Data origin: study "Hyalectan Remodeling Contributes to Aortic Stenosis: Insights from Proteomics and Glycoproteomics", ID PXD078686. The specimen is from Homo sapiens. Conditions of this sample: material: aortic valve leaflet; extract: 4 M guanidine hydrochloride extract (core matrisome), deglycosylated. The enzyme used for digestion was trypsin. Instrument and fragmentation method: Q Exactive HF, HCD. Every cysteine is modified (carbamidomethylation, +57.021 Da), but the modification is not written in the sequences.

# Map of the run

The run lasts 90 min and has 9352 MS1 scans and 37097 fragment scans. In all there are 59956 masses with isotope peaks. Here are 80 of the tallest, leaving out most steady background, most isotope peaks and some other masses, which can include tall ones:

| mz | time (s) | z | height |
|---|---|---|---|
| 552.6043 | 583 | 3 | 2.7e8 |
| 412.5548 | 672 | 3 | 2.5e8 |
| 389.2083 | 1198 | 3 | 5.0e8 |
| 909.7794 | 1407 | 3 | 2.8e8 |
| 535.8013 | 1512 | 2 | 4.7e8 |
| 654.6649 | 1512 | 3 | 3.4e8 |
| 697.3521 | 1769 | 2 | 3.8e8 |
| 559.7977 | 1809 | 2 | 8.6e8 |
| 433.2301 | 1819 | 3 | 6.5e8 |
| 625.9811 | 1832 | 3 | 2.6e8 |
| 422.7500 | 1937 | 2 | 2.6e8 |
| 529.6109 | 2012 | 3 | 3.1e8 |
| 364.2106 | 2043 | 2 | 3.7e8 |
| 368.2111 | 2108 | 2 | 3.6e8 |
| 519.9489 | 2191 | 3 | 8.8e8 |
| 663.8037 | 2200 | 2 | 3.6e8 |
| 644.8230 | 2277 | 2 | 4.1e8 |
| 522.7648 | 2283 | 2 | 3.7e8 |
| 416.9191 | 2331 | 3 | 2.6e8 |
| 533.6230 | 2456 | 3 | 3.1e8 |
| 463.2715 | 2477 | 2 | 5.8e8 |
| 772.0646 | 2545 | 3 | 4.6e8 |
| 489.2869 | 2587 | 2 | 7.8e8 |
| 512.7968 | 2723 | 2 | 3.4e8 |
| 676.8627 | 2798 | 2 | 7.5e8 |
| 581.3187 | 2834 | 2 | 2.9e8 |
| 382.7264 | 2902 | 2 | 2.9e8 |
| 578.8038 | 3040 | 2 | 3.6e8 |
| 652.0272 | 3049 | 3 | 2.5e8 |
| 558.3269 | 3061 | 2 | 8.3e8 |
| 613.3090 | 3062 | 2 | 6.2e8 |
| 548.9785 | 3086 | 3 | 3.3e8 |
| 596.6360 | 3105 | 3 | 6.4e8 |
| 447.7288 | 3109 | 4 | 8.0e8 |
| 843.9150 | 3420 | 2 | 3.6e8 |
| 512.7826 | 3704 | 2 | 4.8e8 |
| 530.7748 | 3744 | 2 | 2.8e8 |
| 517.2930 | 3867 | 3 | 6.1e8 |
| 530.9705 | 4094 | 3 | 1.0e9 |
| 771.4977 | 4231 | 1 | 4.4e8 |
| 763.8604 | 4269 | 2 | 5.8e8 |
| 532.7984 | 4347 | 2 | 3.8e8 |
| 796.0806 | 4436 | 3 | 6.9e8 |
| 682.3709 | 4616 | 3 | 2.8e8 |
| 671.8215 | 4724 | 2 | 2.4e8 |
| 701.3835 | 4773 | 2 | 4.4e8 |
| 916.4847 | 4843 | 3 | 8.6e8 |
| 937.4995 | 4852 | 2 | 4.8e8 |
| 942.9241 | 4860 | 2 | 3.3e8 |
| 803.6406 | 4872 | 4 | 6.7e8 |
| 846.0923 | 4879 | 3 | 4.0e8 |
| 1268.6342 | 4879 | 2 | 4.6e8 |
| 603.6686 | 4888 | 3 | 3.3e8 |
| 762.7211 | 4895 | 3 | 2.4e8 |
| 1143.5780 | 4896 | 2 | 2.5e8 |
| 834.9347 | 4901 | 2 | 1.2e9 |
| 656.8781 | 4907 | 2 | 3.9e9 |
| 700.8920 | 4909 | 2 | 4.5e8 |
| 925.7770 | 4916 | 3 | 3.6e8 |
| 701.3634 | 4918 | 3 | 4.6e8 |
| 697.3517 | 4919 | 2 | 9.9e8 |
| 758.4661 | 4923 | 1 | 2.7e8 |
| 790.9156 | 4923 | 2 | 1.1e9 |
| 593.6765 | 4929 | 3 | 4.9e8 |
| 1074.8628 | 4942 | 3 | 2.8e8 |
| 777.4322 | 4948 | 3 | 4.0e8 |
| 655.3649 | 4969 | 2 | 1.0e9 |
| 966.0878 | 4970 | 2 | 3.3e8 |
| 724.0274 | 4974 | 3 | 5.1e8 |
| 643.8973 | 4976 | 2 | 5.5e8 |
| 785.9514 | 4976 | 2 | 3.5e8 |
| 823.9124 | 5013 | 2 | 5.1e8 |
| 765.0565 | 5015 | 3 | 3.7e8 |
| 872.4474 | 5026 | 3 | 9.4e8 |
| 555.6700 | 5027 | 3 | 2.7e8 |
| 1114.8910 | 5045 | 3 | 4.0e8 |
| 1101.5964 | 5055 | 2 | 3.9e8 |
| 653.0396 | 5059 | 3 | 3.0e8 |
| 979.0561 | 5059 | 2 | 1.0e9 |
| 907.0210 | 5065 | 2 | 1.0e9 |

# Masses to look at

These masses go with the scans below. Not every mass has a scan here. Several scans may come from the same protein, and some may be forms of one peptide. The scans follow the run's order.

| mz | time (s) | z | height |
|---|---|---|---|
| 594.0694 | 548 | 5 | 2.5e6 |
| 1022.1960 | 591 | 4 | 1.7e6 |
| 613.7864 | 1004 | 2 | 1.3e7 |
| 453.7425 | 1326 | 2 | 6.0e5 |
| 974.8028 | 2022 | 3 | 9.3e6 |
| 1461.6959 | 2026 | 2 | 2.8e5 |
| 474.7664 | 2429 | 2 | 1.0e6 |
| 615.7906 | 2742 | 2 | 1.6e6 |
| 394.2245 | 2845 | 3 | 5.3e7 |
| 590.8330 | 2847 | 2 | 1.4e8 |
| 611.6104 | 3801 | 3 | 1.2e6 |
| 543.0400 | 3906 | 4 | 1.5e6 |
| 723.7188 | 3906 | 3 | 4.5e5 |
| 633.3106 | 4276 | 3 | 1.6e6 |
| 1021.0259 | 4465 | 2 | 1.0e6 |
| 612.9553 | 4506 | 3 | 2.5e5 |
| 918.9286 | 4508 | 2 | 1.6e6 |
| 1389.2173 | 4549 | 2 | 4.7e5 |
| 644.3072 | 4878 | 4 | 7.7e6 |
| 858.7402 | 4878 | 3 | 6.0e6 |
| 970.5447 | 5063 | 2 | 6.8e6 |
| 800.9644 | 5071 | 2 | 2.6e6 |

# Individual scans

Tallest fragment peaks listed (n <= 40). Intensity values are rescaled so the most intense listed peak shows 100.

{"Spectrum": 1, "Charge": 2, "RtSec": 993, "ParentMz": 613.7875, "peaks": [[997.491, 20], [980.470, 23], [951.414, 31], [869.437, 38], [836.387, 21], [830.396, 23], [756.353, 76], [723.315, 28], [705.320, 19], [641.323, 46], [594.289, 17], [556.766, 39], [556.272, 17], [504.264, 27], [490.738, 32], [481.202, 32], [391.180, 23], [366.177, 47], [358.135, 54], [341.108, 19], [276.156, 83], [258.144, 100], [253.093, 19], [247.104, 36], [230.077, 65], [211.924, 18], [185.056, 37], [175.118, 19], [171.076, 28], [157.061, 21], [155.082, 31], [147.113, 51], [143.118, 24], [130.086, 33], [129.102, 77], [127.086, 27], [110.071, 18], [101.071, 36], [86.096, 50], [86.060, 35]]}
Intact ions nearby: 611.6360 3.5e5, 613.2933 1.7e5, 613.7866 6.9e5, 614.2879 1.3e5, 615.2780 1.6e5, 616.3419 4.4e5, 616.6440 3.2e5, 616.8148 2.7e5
Peptide: N(deam)NQIDHIDEK
ID confidence: moderate
Other possibilities: NN(deam)QIDHIDEK - very low
Protein: Lumican (LUM, P51884)
Ion assignments, assuming the first:
| m/z | ion |
|---|---|
| 86.096 | Imm-L/I |
| 101.071 | Imm-Q |
| 110.071 | Imm-H |
| 129.102 | y1-H2O |
| 130.086 | y1-NH3 |
| 147.113 | y1 |
| 230.077 | b2 |
| 253.093 | internal-DH |
| 258.144 | y2-H2O |
| 276.156 | y2 |
| 341.108 | b3-NH3 |
| 358.135 | b3 |
| 366.177 | internal-IDH |
| 391.180 | y3 |
| 481.202 | internal-DHID |
| 490.738 | y8-NH3(2+) |
| 504.264 | y4 |
| 556.272 | y9(2+) |
| 641.323 | y5 |
| 723.315 | b6 |
| 756.353 | y6 |
| 836.387 | b7 |
| 869.437 | y7 |
| 951.414 | b8 |
| 980.470 | y8-NH3 |
| 997.491 | y8 |

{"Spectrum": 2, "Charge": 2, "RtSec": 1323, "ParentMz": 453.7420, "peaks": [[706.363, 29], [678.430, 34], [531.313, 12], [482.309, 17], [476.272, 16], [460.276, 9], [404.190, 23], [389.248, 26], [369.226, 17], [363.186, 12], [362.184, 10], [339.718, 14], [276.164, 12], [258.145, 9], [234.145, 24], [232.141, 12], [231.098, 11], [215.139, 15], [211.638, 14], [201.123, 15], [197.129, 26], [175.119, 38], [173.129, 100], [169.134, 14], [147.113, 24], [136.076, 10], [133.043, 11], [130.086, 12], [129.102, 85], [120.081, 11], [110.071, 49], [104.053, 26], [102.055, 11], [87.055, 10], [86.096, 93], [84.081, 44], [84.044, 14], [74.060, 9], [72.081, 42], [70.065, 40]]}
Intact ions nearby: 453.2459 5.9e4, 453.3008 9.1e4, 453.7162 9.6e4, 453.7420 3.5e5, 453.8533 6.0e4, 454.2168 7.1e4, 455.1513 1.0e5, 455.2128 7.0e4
Peptide: SLTELESK
ID confidence: very high
Protein: Fin bud initiation factor homolog (FIBIN, Q8TAL6)
Ion assignments:
| m/z | ion |
|---|---|
| 74.060 | Imm-T |
| 84.044 | Imm-E-H2O |
| 84.081 | Imm-K-NH3 |
| 86.096 | Imm-L/I |
| 102.055 | Imm-E |
| 129.102 | y1-H2O |
| 130.086 | y1-NH3 |
| 147.113 | y1 |
| 173.129 | a2 |
| 201.123 | b2 |
| 234.145 | y2 |
| 363.186 | y3 |
| 476.272 | y4 |
| 706.363 | y6 |

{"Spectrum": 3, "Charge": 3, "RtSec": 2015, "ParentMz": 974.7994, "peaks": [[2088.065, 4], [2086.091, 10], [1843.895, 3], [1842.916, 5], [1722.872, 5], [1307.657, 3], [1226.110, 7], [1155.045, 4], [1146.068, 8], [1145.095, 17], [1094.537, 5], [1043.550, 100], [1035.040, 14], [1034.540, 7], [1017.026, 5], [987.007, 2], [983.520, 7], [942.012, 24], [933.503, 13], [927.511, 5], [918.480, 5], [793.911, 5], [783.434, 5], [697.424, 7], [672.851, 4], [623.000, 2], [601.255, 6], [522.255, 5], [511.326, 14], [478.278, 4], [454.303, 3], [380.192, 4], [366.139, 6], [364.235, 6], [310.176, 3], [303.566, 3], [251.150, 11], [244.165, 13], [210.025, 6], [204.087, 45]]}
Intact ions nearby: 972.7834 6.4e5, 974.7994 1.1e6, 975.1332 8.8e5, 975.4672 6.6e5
Peptide: LHINHNNLTESVGPLPK with an N-glycan of about 1038 Da, composition not settled, taking the precursor as the M+1 isotope peak
ID confidence: high
Protein: Lumican (LUM, P51884)
Ion assignments:
| m/z | ion |
|---|---|
| 204.087 | HexNAc |
| 244.165 | y2 |
| 251.150 | b2 |
| 364.235 | b3 |
| 366.139 | HexHexNAc |
| 454.303 | y4 |
| 478.278 | b4 |
| 511.326 | y5 |
| 697.424 | y7 |
| 927.511 | y9 |
| 942.012 | Y0(2+) |
| 1043.550 | Y1(2+) |
| 1145.095 | Y2(2+) |
| 1226.110 | Y3(2+) |
| 2086.091 | Y1 |

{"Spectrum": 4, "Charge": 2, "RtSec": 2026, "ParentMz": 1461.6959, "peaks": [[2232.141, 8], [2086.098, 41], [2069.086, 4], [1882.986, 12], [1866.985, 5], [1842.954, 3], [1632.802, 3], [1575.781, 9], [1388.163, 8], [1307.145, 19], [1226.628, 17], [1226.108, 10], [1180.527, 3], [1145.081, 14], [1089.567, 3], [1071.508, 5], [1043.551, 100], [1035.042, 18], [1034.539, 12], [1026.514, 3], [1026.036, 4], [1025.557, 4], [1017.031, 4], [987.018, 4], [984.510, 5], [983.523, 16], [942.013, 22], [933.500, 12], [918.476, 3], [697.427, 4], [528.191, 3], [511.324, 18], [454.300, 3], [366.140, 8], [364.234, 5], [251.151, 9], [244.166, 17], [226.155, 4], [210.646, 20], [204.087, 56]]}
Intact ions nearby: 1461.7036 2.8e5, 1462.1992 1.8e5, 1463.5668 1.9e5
Peptide: LHINHNN(HexNAc2Hex3Fuc1)LTESVGPLPK at M+1
ID confidence: high
Protein: Lumican (LUM, P51884)
Ion assignments:
| m/z | ion |
|---|---|
| 204.087 | HexNAc |
| 226.155 | y2-H2O |
| 244.166 | y2 |
| 251.151 | b2 |
| 364.234 | b3 |
| 366.140 | HexHexNAc |
| 454.300 | y4 |
| 511.324 | y5 |
| 528.191 | Hex2HexNAc |
| 697.427 | y7 |
| 942.013 | Y0(2+) |
| 1043.551 | Y1(2+) |
| 1145.081 | Y2(2+) |
| 1226.108 | Y3(2+) |
| 1307.145 | Y4(2+) |
| 1388.163 | Y5(2+) |
| 2086.098 | Y1 |
| 2232.141 | Y1+Fuc |

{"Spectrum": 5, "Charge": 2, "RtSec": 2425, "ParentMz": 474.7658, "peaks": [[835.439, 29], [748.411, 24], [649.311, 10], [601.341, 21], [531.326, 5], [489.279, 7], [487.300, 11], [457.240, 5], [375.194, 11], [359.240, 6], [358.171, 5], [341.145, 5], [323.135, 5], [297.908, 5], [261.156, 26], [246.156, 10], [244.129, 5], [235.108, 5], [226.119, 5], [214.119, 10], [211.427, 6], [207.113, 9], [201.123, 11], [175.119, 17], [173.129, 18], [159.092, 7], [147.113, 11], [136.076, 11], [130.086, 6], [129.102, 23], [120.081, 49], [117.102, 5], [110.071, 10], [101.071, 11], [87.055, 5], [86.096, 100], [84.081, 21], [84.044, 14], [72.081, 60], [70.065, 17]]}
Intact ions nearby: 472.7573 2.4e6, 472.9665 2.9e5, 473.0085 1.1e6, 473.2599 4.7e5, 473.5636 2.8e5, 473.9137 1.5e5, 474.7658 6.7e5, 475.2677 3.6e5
Peptide: LSFNQIAR
ID confidence: very high
Protein: Lumican (LUM, P51884)
Ion assignments:
| m/z | ion |
|---|---|
| 84.044 | Imm-Q-NH3 |
| 86.096 | Imm-L/I |
| 87.055 | Imm-N |
| 101.071 | Imm-Q |
| 120.081 | Imm-F |
| 173.129 | a2 |
| 175.119 | y1 |
| 201.123 | b2 |
| 207.113 | internal-SF-CO |
| 235.108 | internal-SF |
| 246.156 | y2 |
| 359.240 | y3 |
| 487.300 | y4 |
| 601.341 | y5 |
| 748.411 | y6 |
| 835.439 | y7 |

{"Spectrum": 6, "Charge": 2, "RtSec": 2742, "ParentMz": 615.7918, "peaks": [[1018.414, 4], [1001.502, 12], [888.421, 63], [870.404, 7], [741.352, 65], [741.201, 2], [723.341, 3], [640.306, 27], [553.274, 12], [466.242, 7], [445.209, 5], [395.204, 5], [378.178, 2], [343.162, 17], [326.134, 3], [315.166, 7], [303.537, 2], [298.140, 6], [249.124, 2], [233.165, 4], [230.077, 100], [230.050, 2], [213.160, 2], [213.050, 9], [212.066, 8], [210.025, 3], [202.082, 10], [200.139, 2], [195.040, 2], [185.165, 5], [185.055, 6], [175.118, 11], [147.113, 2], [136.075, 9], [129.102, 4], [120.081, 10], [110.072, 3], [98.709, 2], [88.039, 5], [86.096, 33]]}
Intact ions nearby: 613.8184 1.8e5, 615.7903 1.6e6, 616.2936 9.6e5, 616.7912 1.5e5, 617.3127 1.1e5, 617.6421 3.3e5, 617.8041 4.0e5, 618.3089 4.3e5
Peptide: N(deam)NLFTSSAGYR
ID confidence: low
Other possibilities: NN(deam)LFTSSAGYR - very low
Protein: Collagen alpha-3(VI) chain (COL6A3, P12111)
Ion assignments, assuming the first:
| m/z | ion |
|---|---|
| 86.096 | Imm-L/I |
| 88.039 | a1 |
| 120.081 | Imm-F |
| 136.075 | Imm-Y |
| 175.118 | y1 |
| 202.082 | a2 |
| 212.066 | b2-H2O |
| 213.050 | b2-NH3 |
| 230.077 | b2 |
| 249.124 | internal-FT |
| 315.166 | a3 |
| 326.134 | b3-NH3 |
| 343.162 | b3 |
| 378.178 | y3-NH3 |
| 395.204 | y3 |
| 466.242 | y4 |
| 553.274 | y5 |
| 640.306 | y6 |
| 723.341 | y7-H2O |
| 741.352 | y7 |
| 870.404 | y8-H2O |
| 888.421 | y8 |
| 1001.502 | y9 |

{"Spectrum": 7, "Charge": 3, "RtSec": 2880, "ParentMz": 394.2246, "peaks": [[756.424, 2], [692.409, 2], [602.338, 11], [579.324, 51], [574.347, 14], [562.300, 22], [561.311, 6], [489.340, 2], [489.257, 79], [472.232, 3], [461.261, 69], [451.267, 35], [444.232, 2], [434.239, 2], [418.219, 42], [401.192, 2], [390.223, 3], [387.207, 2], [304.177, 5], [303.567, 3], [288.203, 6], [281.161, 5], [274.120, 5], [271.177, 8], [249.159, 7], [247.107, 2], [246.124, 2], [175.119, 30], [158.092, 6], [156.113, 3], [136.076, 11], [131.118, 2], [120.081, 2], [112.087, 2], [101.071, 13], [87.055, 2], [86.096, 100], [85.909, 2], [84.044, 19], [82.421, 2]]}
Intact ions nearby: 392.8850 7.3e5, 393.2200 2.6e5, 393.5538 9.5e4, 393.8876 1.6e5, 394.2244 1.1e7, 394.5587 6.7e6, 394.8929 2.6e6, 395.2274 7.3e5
Peptide: RFNALQYLR
ID confidence: very high
Protein: Lumican (LUM, P51884)
Ion assignments:
| m/z | ion |
|---|---|
| 84.044 | Imm-Q-NH3 |
| 86.096 | Imm-L/I |
| 87.055 | Imm-N |
| 101.071 | Imm-Q |
| 112.087 | Imm-R-NH3 |
| 120.081 | Imm-F |
| 136.076 | Imm-Y |
| 158.092 | y1-NH3 |
| 175.119 | y1 |
| 271.177 | y2-NH3 |
| 288.203 | y2 |
| 304.177 | b2 |
| 390.223 | a3 |
| 401.192 | b3-NH3 |
| 418.219 | b3 |
| 434.239 | y3-NH3 |
| 451.267 | y3 |
| 461.261 | a4 |
| 472.232 | b4-NH3 |
| 489.257 | b4 |
| 561.311 | y4-H2O |
| 562.300 | y4-NH3 |
| 574.347 | a5 |
| 579.324 | y4 |
| 602.338 | b5 |
| 692.409 | y5 |

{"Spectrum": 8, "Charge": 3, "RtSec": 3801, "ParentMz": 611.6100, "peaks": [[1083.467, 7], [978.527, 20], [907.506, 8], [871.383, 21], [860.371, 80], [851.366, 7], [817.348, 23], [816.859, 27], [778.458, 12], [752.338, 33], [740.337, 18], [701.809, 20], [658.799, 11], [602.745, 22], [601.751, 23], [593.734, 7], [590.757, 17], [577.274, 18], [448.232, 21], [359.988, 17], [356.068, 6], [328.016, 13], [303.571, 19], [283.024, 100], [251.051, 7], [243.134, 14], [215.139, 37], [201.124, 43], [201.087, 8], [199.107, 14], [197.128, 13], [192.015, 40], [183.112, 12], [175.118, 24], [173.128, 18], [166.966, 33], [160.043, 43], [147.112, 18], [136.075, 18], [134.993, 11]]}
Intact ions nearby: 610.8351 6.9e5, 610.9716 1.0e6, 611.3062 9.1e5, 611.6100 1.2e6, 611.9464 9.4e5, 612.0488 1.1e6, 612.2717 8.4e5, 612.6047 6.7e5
Peptide: unknown

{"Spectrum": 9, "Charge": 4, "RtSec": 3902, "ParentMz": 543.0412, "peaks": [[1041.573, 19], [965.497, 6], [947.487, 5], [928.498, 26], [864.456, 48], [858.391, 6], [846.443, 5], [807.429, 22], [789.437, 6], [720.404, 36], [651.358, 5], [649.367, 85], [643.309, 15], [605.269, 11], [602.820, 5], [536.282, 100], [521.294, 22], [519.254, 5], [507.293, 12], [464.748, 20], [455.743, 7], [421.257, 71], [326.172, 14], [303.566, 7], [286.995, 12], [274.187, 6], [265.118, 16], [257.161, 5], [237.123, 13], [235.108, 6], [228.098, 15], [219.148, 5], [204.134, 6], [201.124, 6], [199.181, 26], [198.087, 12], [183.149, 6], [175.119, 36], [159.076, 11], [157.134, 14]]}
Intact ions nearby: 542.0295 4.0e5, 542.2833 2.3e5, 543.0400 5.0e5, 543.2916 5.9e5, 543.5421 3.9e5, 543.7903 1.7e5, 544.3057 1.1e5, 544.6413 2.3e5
Peptide: KMKPLDGSALYTGSALDFVR
ID confidence: very high
Protein: Collagen alpha-3(VI) chain (COL6A3, P12111)
Ion assignments:
| m/z | ion |
|---|---|
| 159.076 | internal-SA |
| 175.119 | y1 |
| 237.123 | internal-YT-CO |
| 257.161 | y2-NH3 |
| 265.118 | internal-YT |
| 274.187 | y2 |
| 326.172 | internal-PLD |
| 421.257 | y3 |
| 455.743 | b9-H2O(2+) |
| 464.748 | b9(2+) |
| 519.254 | y4-NH3 |
| 521.294 | b10(2+) |
| 536.282 | y4 |
| 602.820 | b11(2+) |
| 649.367 | y5 |
| 720.404 | y6 |
| 807.429 | y7 |
| 846.443 | y8-H2O |
| 864.456 | y8 |
| 928.498 | b9 |
| 947.487 | y9-H2O |
| 965.497 | y9 |
| 1041.573 | b10 |

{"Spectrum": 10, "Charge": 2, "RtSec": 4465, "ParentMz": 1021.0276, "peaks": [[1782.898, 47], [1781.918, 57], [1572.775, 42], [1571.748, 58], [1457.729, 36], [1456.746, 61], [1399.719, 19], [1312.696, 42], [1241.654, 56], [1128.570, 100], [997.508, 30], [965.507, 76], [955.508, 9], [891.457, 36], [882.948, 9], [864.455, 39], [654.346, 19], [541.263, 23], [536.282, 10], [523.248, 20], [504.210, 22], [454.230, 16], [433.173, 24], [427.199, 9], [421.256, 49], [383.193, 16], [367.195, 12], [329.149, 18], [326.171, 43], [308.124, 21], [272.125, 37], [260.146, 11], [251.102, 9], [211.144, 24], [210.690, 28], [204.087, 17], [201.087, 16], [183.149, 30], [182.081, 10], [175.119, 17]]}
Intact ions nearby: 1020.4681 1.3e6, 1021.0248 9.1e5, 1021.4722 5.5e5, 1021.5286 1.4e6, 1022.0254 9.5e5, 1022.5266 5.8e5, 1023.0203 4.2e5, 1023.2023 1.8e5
Compared with scan 9, this peptide measures about 128.10 Da lighter. Shared peaks include that scan's y1, y3, y4, y8 and y9.
Peptide: MKPLDGSALYTGSALDFVR
ID confidence: very high
Protein: Collagen alpha-3(VI) chain (COL6A3, P12111)
Ion assignments:
| m/z | ion |
|---|---|
| 175.119 | y1 |
| 183.149 | internal-PL-CO |
| 211.144 | internal-PL |
| 260.146 | b2 |
| 326.171 | internal-PLD |
| 383.193 | internal-PLDG |
| 421.256 | y3 |
| 536.282 | y4 |
| 541.263 | internal-PLDGSA |
| 864.455 | y8 |
| 882.948 | y17-NH3(2+) |
| 891.457 | y17(2+) |
| 955.508 | y18(2+) |
| 965.507 | y9 |
| 1128.570 | y10 |
| 1241.654 | y11 |
| 1312.696 | y12 |
| 1399.719 | y13 |
| 1456.746 | y14 |
| 1571.748 | y15 |
| 1781.918 | y17 |

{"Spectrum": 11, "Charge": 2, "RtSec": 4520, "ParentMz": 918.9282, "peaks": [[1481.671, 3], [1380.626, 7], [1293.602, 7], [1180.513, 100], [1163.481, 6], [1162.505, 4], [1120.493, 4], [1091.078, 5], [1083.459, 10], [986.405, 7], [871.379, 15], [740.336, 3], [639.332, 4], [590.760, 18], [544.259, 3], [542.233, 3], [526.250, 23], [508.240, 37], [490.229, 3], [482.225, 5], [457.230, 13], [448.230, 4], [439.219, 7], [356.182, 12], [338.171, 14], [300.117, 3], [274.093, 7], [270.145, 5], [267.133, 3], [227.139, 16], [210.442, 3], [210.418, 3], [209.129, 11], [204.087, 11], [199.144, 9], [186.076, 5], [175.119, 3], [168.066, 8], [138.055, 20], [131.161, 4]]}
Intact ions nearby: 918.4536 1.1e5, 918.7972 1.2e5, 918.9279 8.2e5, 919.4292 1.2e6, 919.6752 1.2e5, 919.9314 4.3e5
Peptide: (+26)-ISETSLPPDMYECLR
ID confidence: high
Protein: Lumican (LUM, P51884)
Ion assignments:
| m/z | ion |
|---|---|
| 175.119 | y1 |
| 199.144 | a2 |
| 209.129 | b2-H2O |
| 227.139 | b2 |
| 338.171 | b3-H2O |
| 356.182 | b3 |
| 439.219 | b4-H2O |
| 448.230 | y3 |
| 457.230 | b4 |
| 526.250 | b5-H2O |
| 542.233 | y8(2+) |
| 544.259 | b5 |
| 590.760 | y9(2+) |
| 639.332 | b6-H2O |
| 740.336 | y5 |
| 871.379 | y6 |
| 986.405 | y7 |
| 1083.459 | y8 |
| 1162.505 | y9-H2O |
| 1163.481 | y9-NH3 |
| 1180.513 | y9 |
| 1293.602 | y10 |
| 1380.626 | y11 |
| 1481.671 | y12 |

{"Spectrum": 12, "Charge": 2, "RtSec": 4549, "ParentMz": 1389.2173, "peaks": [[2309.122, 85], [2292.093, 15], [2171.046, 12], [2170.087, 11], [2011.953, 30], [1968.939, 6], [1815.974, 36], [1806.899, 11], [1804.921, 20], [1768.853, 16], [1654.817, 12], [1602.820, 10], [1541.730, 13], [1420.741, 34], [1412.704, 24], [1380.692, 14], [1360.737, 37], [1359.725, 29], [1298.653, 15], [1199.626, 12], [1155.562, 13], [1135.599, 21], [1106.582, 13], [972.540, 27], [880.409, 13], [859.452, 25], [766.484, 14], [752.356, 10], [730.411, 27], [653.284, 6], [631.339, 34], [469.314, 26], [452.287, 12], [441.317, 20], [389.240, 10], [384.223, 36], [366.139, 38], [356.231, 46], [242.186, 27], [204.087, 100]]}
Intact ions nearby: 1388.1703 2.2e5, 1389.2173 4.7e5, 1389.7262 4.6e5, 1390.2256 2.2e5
Peptide: LKNIPTVNENLENYYLEVNQLEK
ID confidence: very high
Protein: Lumican (LUM, P51884)
Ion assignments:
| m/z | ion |
|---|---|
| 242.186 | b2 |
| 356.231 | b3 |
| 389.240 | y3 |
| 441.317 | a4 |
| 452.287 | b4-NH3 |
| 469.314 | b4 |
| 631.339 | y5 |
| 730.411 | y6 |
| 766.484 | b7 |
| 859.452 | y7 |
| 972.540 | y8 |
| 1106.582 | b10-NH3 |
| 1135.599 | y9 |
| 1298.653 | y10 |
| 1380.692 | prec-NH3(2+) |
| 1412.704 | y11 |
| 1541.730 | y12 |
| 1654.817 | y13 |
| 1768.853 | y14 |
| 2011.953 | y16 |
| 2292.093 | y19-NH3 |
| 2309.122 | y19 |

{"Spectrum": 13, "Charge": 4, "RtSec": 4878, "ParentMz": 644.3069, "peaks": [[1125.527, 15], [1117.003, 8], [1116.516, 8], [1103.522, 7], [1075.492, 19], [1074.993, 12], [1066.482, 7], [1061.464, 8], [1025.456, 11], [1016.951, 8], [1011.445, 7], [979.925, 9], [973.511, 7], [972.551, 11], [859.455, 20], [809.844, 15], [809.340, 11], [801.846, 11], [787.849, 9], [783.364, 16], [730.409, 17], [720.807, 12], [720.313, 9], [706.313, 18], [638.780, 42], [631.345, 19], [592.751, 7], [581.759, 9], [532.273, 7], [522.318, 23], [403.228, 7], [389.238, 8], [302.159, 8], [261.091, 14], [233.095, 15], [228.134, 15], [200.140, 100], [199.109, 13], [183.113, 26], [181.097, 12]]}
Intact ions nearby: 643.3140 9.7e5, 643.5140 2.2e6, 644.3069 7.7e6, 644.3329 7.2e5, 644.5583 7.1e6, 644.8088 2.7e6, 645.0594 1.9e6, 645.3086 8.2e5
Peptide: NIPTVNENLENYYLEVNQLEK with a calcium ion in place of two protons (+37.947 Da); the site is not settled
ID confidence: low
Protein: Lumican (LUM, P51884), if the peptide is right
Ion assignments:
| m/z | ion |
|---|---|
| 181.097 | internal-PT-H2O |
| 199.109 | internal-PT |
| 200.140 | a2 |
| 228.134 | b2 |
| 389.238 | y3 |
| 631.345 | y5 |
| 730.409 | y6 |
| 859.455 | y7 |
| 972.551 | y8 |
| 1016.951 | y16-NH3(2+) |
| 1025.456 | y16(2+) |
| 1066.482 | y17-NH3(2+) |
| 1074.993 | y17(2+) |
| 1075.492 | y17(2+)+i |
| 1116.516 | y18-H2O(2+) |
| 1117.003 | y18-NH3(2+) |
| 1125.527 | y18(2+) |

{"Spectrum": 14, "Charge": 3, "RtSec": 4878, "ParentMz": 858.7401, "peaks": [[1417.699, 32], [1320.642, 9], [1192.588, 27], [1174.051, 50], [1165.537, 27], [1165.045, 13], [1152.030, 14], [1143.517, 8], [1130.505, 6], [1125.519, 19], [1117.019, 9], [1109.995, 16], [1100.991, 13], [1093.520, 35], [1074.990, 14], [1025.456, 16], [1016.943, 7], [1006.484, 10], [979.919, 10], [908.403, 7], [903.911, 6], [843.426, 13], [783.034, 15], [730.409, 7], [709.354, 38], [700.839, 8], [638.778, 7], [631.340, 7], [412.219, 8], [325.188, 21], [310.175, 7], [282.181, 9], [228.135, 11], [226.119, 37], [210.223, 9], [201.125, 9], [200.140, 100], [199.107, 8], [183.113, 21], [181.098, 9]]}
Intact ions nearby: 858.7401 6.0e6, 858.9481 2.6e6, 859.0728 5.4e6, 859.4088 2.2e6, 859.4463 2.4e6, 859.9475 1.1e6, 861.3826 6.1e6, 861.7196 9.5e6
Peptide: NIPTVNENLENYYLEVNQLEK + a calcium ion in place of two protons (+37.947 Da) (site open)
ID confidence: low
Protein: Lumican (LUM, P51884), if the peptide is right
Ion assignments:
| m/z | ion |
|---|---|
| 181.098 | internal-PT-H2O |
| 183.113 | internal-TV-H2O |
| 199.107 | internal-PT |
| 200.140 | a2 |
| 201.125 | internal-TV |
| 228.135 | b2 |
| 325.188 | b3 |
| 412.219 | internal-PTVN |
| 631.340 | y5 |
| 730.409 | y6 |
| 783.034 | y19(3+) |
| 903.911 | y14(2+) |
| 1016.943 | y16-NH3(2+) |
| 1025.456 | y16(2+) |
| 1074.990 | y17(2+) |
| 1117.019 | y18-NH3(2+) |
| 1125.519 | y18(2+) |
| 1165.045 | y19-H2O(2+) |
| 1165.537 | y19-NH3(2+) |
| 1174.051 | y19(2+) |

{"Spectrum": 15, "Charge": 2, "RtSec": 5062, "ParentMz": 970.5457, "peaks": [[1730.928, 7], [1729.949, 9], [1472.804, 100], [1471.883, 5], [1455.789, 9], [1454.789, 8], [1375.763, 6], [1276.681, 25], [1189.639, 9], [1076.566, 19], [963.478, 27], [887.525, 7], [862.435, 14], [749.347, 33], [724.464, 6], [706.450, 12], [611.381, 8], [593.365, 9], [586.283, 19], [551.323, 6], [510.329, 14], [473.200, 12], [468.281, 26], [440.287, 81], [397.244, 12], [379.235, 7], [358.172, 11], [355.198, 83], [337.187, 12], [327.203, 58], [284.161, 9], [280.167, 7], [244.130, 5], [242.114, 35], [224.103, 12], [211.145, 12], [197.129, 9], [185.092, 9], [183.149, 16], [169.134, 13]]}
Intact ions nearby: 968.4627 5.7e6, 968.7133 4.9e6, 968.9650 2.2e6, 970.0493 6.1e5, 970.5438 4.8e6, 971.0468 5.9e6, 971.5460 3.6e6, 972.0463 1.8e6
Peptide: LPSGLPVSLLTLYLDNN(-nh3)K
ID confidence: low
Other possibilities: LPSGLPVSLLTLYLDN(-nh3)NK - very low
Protein: Lumican (LUM, P51884), if the peptide is right
Ion assignments, assuming the first:
| m/z | ion |
|---|---|
| 169.134 | internal-PV-CO |
| 183.149 | a2 |
| 185.092 | internal-PS |
| 197.129 | internal-PV |
| 211.145 | b2 |
| 224.103 | internal-PSG-H2O |
| 242.114 | internal-PSG |
| 244.130 | y2 |
| 280.167 | b3-H2O |
| 284.161 | internal-PVS |
| 327.203 | a4 |
| 337.187 | b4-H2O |
| 355.198 | b4 |
| 358.172 | y3 |
| 397.244 | internal-LPVS |
| 440.287 | a5 |
| 468.281 | b5 |
| 473.200 | y4 |
| 510.329 | internal-PVSLL |
| 551.323 | internal-PSGLPV |
| 586.283 | y5 |
| 611.381 | internal-PVSLLT |
| 749.347 | y6 |
| 862.435 | y7 |
| 963.478 | y8 |
| 1076.566 | y9 |
| 1189.639 | y10 |
| 1276.681 | y11 |
| 1375.763 | y12 |
| 1454.789 | y13-H2O |
| 1455.789 | y13-NH3 |
| 1472.804 | y13 |
| 1729.949 | y16 |

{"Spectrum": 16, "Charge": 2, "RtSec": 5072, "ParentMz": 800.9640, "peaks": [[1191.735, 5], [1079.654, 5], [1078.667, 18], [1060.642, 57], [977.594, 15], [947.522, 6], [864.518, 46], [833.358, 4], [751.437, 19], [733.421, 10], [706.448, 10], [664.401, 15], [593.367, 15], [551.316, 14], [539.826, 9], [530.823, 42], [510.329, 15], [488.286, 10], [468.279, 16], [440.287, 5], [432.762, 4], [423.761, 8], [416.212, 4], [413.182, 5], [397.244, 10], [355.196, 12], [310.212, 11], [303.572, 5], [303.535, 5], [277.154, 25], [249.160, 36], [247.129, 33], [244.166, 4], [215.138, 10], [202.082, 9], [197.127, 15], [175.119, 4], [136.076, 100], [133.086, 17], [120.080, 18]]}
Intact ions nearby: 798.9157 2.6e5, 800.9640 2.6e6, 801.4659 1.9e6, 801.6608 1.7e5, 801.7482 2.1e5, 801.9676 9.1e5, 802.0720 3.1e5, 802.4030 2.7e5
Peptide: LPSGLPVSLLTLYLD
ID confidence: very high
Protein: Lumican (LUM, P51884)
Ion assignments:
| m/z | ion |
|---|---|
| 136.076 | Imm-Y |
| 197.127 | internal-PV |
| 215.138 | internal-LT |
| 247.129 | y2 |
| 249.160 | internal-LY-CO |
| 277.154 | internal-LY |
| 310.212 | internal-LPV |
| 355.196 | b4 |
| 397.244 | internal-LPVS |
| 440.287 | a5 |
| 468.279 | b5 |
| 510.329 | internal-PVSLL |
| 551.316 | internal-PSGLPV |
| 664.401 | b7 |
| 733.421 | b8-H2O |
| 751.437 | b8 |
| 864.518 | b9 |
| 977.594 | b10 |
| 1060.642 | b11-H2O |
| 1191.735 | b12 |

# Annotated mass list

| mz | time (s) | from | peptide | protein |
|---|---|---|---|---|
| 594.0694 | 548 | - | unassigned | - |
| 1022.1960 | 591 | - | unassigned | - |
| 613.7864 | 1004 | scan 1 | N(deam)NQIDHIDEK (site uncertain) | LUM |
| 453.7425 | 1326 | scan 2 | SLTELESK | FIBIN |
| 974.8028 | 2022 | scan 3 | LHINHNNLTESVGPLPK, glycosylated (about 1038 Da of glycan, composition uncertain), taking the precursor as the M+1 isotope peak | LUM |
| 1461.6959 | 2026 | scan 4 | LHINHNN(HexNAc2Hex3Fuc1)LTESVGPLPK at M+1 | LUM |
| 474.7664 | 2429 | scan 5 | LSFNQIAR | LUM |
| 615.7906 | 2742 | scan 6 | N(deam)NLFTSSAGYR (site uncertain) | COL6A3 |
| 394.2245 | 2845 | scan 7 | RFNALQYLR | LUM |
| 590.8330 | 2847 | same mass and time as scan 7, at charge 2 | RFNALQYLR | LUM |
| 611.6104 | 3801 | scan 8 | unassigned | - |
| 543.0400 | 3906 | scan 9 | KMKPLDGSALYTGSALDFVR | COL6A3 |
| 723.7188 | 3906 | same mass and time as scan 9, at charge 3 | KMKPLDGSALYTGSALDFVR | COL6A3 |
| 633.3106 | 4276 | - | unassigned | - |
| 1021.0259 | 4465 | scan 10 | MKPLDGSALYTGSALDFVR | COL6A3 |
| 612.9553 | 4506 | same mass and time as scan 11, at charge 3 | (+26)-ISETSLPPDMYECLR | LUM |
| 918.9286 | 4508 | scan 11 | (+26)-ISETSLPPDMYECLR | LUM |
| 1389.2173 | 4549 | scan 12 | LKNIPTVNENLENYYLEVNQLEK | LUM |
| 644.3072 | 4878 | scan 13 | NIPTVNENLENYYLEVNQLEK with a calcium ion in place of two protons (+37.947 Da); the site is not settled (only a guess) | LUM, if the peptide is right |
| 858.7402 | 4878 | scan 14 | NIPTVNENLENYYLEVNQLEK with a calcium ion in place of two protons (+37.947 Da); the site is not settled (only a guess) | LUM, if the peptide is right |
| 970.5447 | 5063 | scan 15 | LPSGLPVSLLTLYLDNN(-nh3)K (uncertain) | LUM, if the peptide is right |
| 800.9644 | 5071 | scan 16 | LPSGLPVSLLTLYLD | LUM |

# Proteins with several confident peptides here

- Scans 1, 3, 4, 5, 7, 11, 12 and 16: 7 peptides of Lumican (LUM, P51884). These scans cover residues 75-84, 121-137, 191-213, 227-235, 266-288 and 316-330 of its 338 residues. Scans 13, 14 and 15 may belong here too.
- Scans 6, 9 and 10: 3 peptides of Collagen alpha-3(VI) chain (COL6A3, P12111). These scans cover residues 514-544 of its 3177 residues.